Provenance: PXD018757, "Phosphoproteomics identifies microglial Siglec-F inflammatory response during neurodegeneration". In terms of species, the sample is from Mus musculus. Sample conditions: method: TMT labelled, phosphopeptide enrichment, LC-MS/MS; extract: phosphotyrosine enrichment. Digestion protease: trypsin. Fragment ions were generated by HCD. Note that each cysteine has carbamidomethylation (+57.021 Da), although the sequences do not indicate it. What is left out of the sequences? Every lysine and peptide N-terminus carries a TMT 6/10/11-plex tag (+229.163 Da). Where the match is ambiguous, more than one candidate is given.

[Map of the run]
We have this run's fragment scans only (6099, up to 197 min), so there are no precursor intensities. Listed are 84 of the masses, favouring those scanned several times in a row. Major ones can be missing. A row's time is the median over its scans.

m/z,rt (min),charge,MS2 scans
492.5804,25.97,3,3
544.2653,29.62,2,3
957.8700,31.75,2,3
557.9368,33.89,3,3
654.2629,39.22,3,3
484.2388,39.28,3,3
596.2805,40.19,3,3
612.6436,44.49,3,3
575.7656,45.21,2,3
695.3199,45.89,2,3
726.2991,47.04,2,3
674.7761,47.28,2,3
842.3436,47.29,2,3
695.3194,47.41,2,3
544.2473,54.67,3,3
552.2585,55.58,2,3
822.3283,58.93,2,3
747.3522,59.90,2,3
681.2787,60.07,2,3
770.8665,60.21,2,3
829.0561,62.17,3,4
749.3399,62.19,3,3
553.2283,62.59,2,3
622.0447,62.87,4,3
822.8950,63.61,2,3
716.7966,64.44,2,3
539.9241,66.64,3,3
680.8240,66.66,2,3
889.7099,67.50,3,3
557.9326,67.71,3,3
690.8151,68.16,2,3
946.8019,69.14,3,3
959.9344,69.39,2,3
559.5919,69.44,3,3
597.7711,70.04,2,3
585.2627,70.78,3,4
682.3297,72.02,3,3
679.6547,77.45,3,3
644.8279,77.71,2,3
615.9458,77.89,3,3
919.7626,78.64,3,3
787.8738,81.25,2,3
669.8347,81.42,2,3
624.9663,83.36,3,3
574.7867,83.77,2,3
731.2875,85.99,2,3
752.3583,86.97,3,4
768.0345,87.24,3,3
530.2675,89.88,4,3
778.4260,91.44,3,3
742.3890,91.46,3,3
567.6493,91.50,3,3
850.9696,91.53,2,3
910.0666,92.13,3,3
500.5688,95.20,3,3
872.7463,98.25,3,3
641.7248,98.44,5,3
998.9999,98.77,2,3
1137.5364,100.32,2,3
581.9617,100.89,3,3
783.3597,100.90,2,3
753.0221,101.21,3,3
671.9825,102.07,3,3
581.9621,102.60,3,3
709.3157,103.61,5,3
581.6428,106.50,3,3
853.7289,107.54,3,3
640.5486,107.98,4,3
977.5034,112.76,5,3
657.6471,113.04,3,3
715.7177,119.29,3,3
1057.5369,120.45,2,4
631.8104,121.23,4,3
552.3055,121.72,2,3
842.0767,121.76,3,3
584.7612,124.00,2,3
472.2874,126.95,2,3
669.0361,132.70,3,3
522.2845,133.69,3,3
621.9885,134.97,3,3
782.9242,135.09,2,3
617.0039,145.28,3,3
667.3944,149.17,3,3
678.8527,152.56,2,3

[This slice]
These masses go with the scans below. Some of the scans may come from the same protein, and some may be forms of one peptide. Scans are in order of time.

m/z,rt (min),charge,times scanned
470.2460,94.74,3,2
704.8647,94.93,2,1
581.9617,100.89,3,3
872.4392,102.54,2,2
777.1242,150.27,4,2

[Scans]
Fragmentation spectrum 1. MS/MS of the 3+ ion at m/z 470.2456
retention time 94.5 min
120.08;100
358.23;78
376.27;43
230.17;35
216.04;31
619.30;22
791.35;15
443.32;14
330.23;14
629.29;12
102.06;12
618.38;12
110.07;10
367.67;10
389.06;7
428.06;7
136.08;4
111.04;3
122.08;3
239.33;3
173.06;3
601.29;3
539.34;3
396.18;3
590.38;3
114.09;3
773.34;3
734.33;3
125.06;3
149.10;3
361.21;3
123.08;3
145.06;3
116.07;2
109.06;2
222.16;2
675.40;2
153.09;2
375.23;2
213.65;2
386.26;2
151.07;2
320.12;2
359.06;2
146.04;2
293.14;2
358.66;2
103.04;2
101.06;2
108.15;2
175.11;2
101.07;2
Best candidate: QIFGDY[+79.9663]K
How sure: 0.95
Source protein: Myelin proteolipid protein (Plp1, P60202)
Assigned peaks:
y1: 376.27
y2: 619.30
y3: 734.33
y3^2+: 367.67
y4: 791.35
y4^2+: 396.18
b1: 358.23
b3: 618.38
b4: 675.40
y2-18: 601.29
y3-18^2+: 358.66
y4-18: 773.34
a1: 330.23
a2: 443.32
a3: 590.38
int GD-28: 145.06
int GD: 173.06
int FGD: 320.12
int DY[+79.9663]: 359.06
imm(Q): 101.07
imm(F): 120.08
imm(Y): 136.08
imm(Y(ph)): 216.04
whole tag: 230.17

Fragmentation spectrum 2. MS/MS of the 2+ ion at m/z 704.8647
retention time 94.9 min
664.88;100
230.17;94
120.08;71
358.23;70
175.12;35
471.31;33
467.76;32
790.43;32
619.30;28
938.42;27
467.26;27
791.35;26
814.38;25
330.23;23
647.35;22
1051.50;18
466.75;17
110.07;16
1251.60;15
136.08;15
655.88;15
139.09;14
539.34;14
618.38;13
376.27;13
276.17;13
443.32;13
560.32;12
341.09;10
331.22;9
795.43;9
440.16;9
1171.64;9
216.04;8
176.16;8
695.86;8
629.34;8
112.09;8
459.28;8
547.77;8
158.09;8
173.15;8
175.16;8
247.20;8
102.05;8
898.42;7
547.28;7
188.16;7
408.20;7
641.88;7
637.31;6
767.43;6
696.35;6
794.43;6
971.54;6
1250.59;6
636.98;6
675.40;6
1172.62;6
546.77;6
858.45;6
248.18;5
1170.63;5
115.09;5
The same neutral mass as scan 1, at another charge and at about the same time. The peaks in common include that scan's b1, b3, b4, y1, y2 and y4.
Best candidate: QIFGDY[+79.9663]K
How sure: 0.99
Source protein: Myelin proteolipid protein (Plp1, P60202)
Assigned peaks:
y1: 376.27
y2: 619.30
y4: 791.35
y5: 938.42
y6: 1051.50
b1: 358.23
b2: 471.31
b3: 618.38
b4: 675.40
b5: 790.43
a1: 330.23
a2: 443.32
precursor-98^2+: 655.88
precursor-18^2+: 695.86
precursor-17^2+: 696.35
imm(F): 120.08
imm(Y): 136.08
imm(Y(ph)): 216.04
whole tag: 230.17

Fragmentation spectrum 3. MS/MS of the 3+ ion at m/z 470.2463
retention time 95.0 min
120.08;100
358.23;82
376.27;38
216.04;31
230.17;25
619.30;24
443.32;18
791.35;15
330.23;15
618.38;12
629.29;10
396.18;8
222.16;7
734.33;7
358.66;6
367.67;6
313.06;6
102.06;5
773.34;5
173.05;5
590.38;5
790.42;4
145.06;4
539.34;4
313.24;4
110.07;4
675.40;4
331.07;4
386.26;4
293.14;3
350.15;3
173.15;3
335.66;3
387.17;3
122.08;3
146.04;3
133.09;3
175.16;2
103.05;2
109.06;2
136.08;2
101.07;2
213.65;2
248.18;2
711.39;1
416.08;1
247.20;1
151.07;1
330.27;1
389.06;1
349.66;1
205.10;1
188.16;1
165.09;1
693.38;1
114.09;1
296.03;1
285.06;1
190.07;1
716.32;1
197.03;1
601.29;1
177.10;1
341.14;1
The same precursor as scan 1. Shared peaks include that scan's b3, b4, y1, y2, y3, y3^2+, y4 and y4^2+.
Best candidate: QIFGDY[+79.9663]K
How sure: 0.95
Source protein: Myelin proteolipid protein (Plp1, P60202)
Assigned peaks:
y1: 376.27
y2: 619.30
y3: 734.33
y3^2+: 367.67
y4: 791.35
y4^2+: 396.18
b1: 358.23
b3: 618.38
b4: 675.40
b5: 790.42
y2-18: 601.29
y3-18: 716.32
y3-18^2+: 358.66
y4-18: 773.34
y4-18^2+: 387.17
a1: 330.23
a2: 443.32
a3: 590.38
int GD-28: 145.06
int GD: 173.05
int FG-28: 177.10
int FG: 205.10
int GDY[+79.9663]: 416.08
imm(Q): 101.07
imm(F): 120.08
imm(Y): 136.08
imm(Y(ph)): 216.04
whole tag: 230.17

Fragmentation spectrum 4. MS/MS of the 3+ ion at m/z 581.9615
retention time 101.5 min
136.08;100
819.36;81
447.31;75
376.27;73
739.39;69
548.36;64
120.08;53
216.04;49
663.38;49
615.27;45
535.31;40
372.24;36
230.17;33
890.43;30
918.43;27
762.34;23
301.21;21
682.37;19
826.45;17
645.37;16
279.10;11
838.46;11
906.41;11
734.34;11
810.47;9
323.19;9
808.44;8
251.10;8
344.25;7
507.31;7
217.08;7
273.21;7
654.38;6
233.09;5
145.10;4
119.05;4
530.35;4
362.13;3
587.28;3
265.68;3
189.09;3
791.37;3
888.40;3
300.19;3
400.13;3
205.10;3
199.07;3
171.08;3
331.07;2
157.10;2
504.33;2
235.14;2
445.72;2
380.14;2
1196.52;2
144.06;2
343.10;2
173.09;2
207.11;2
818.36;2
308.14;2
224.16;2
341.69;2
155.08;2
Best candidate: AAY[+79.9663]FGVYDTAK
How sure: 0.75
Competing matches: AAYFGVY[+79.9663]DTAK, 0.20
These differ only in where the modification sits.
Source protein: ADP/ATP translocase 1 (Slc25a4, P48962)
Assigned peaks for the leading candidate:
y1: 376.27
y2: 447.31
y2^2+: 224.16
y3: 548.36
y4: 663.38
y5: 826.45
b1: 301.21
b2: 372.24
b3: 615.27
b4: 762.34
b5: 819.36
b6: 918.43
b8: 1196.52
y3-18: 530.35
y3-18^2+: 265.68
y4-18: 645.37
y4-18^2+: 323.19
y5-18: 808.44
a1: 273.21
a2: 344.25
a3: 587.28
a4: 734.34
a5: 791.37
a6: 890.43
int TA-28: 145.10
int TA-18: 155.08
int GV: 157.10
int TA: 173.09
int DT-28: 189.09
int DT-18: 199.07
int FG: 205.10
int DT: 217.08
int YD-28: 251.10
int YD: 279.10
int YDT-18: 362.13
int YDT: 380.14
imm(F): 120.08
imm(Y): 136.08
imm(Y(ph)): 216.04
whole tag: 230.17

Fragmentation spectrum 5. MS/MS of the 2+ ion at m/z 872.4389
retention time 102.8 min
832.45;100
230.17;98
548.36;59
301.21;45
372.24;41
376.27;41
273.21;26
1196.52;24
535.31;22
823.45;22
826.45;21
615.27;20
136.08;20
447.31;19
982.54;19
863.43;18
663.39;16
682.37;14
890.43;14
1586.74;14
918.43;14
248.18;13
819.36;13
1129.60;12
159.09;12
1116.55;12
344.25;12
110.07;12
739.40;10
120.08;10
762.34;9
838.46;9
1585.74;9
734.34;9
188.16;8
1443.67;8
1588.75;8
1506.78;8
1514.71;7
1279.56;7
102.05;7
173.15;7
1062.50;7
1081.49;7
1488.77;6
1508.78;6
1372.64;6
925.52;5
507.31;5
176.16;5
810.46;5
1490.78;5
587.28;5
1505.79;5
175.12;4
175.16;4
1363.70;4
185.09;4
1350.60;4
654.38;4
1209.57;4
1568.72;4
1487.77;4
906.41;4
Best candidate: AAY[+79.9663]FGVYDTAK
How sure: 0.98
Source protein: ADP/ATP translocase 1 (Slc25a4, P48962)
Assigned peaks:
y1: 376.27
y2: 447.31
y3: 548.36
y4: 663.39
y5: 826.45
y6: 925.52
y7: 982.54
y8: 1129.60
y9: 1372.64
y10: 1443.67
b1: 301.21
b2: 372.24
b3: 615.27
b4: 762.34
b5: 819.36
b6: 918.43
b7: 1081.49
b8: 1196.52
b9-18: 1279.56
b10-18: 1350.60
a1: 273.21
a2: 344.25
a3: 587.28
a4: 734.34
a6: 890.43
precursor-98^2+: 823.45
precursor-18^2+: 863.43
imm(F): 120.08
imm(Y): 136.08
whole tag: 230.17

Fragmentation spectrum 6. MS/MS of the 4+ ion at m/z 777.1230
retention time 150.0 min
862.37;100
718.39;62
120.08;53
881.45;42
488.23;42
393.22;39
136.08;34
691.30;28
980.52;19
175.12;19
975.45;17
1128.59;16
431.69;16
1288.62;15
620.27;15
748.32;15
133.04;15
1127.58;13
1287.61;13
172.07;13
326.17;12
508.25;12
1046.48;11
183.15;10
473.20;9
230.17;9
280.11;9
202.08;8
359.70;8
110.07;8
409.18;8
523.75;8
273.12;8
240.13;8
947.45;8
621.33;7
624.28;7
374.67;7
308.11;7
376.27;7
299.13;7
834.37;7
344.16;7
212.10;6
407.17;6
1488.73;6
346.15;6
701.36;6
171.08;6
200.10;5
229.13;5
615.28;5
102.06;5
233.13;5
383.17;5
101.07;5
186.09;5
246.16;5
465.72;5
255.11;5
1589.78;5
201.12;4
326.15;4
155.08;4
Best candidate: Y[+79.9663]FAGNLASGGAAGATSLCFVYPLDFAR
How sure: 0.99
Source protein: ADP/ATP translocase 1 (Slc25a4, P48962) (or a close relative)
Assigned peaks:
y1: 175.12
y2: 246.16
y3: 393.22
y4: 508.25
y5: 621.33
y6: 718.39
y6^2+: 359.70
y7: 881.45
y8: 980.52
y9: 1127.58
y10: 1287.61
b1: 473.20
b2: 620.27
b3: 691.30
b4: 748.32
b5: 862.37
b6: 975.45
b7: 1046.48
y2-17: 229.13
y6-17: 701.36
a5: 834.37
a6: 947.45
int GN: 172.07
int GGA: 186.09
int GAA: 200.10
int SL: 201.12
int SGG: 202.08
int ASGG: 273.12
int CF-28: 280.11
int CF: 308.11
int PLD: 326.17
int CFV: 407.17
imm(F): 120.08
imm(C(cam)): 133.04
imm(Y): 136.08
whole tag: 230.17
y9 13C: 1128.59
y10 13C: 1288.62

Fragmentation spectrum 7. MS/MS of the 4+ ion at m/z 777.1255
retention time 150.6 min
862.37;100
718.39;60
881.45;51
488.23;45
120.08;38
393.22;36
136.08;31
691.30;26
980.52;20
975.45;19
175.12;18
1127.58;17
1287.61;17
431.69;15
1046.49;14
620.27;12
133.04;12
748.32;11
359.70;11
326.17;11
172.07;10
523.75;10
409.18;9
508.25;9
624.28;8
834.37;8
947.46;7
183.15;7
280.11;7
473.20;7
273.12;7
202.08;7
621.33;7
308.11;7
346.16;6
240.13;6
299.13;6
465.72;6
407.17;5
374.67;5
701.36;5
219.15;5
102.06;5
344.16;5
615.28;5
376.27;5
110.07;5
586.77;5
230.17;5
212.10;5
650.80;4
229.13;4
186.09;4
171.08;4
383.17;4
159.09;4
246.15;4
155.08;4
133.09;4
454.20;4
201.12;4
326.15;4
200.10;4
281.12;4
The same precursor as scan 6. Recurring here: that scan's y4, y5, y6, y6^2+, y7, y8, y9 and y10.
Best candidate: Y[+79.9663]FAGNLASGGAAGATSLCFVYPLDFAR
How sure: 0.99
Source protein: ADP/ATP translocase 1 (Slc25a4, P48962) (or a close relative)
Assigned peaks:
y1: 175.12
y2: 246.15
y3: 393.22
y4: 508.25
y5: 621.33
y6: 718.39
y6^2+: 359.70
y7: 881.45
y8: 980.52
y9: 1127.58
y10: 1287.61
b1: 473.20
b2: 620.27
b3: 691.30
b4: 748.32
b5: 862.37
b6: 975.45
b7: 1046.49
y2-17: 229.13
y6-17: 701.36
a5: 834.37
a6: 947.46
int GN: 172.07
int GGA: 186.09
int GAA: 200.10
int SL: 201.12
int SGG: 202.08
int ASGG: 273.12
int CF-28: 280.11
int CF: 308.11
int PLD: 326.17
int CFV: 407.17
imm(F): 120.08
imm(C(cam)): 133.04
imm(Y): 136.08
whole tag: 230.17

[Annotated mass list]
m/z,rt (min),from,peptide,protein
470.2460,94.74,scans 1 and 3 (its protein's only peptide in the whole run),QIFGDY[+79.9663]K,Plp1 (rests on one peptide)
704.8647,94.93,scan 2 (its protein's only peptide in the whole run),QIFGDY[+79.9663]K,Plp1 (rests on one peptide)
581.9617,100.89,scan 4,AAY[+79.9663]FGVYDTAK (site uncertain),Slc25a4
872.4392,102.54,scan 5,AAY[+79.9663]FGVYDTAK,Slc25a4
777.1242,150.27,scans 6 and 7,Y[+79.9663]FAGNLASGGAAGATSLCFVYPLDFAR,Slc25a4 (or a close relative)

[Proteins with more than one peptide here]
- Scans 4, 5, 6 and 7: 2 peptides of ADP/ATP translocase 1 (Slc25a4, P48962). These scans cover residues 112-138 and 189-199 of its 298 residues. 1 of the peptides could also come from a close relative.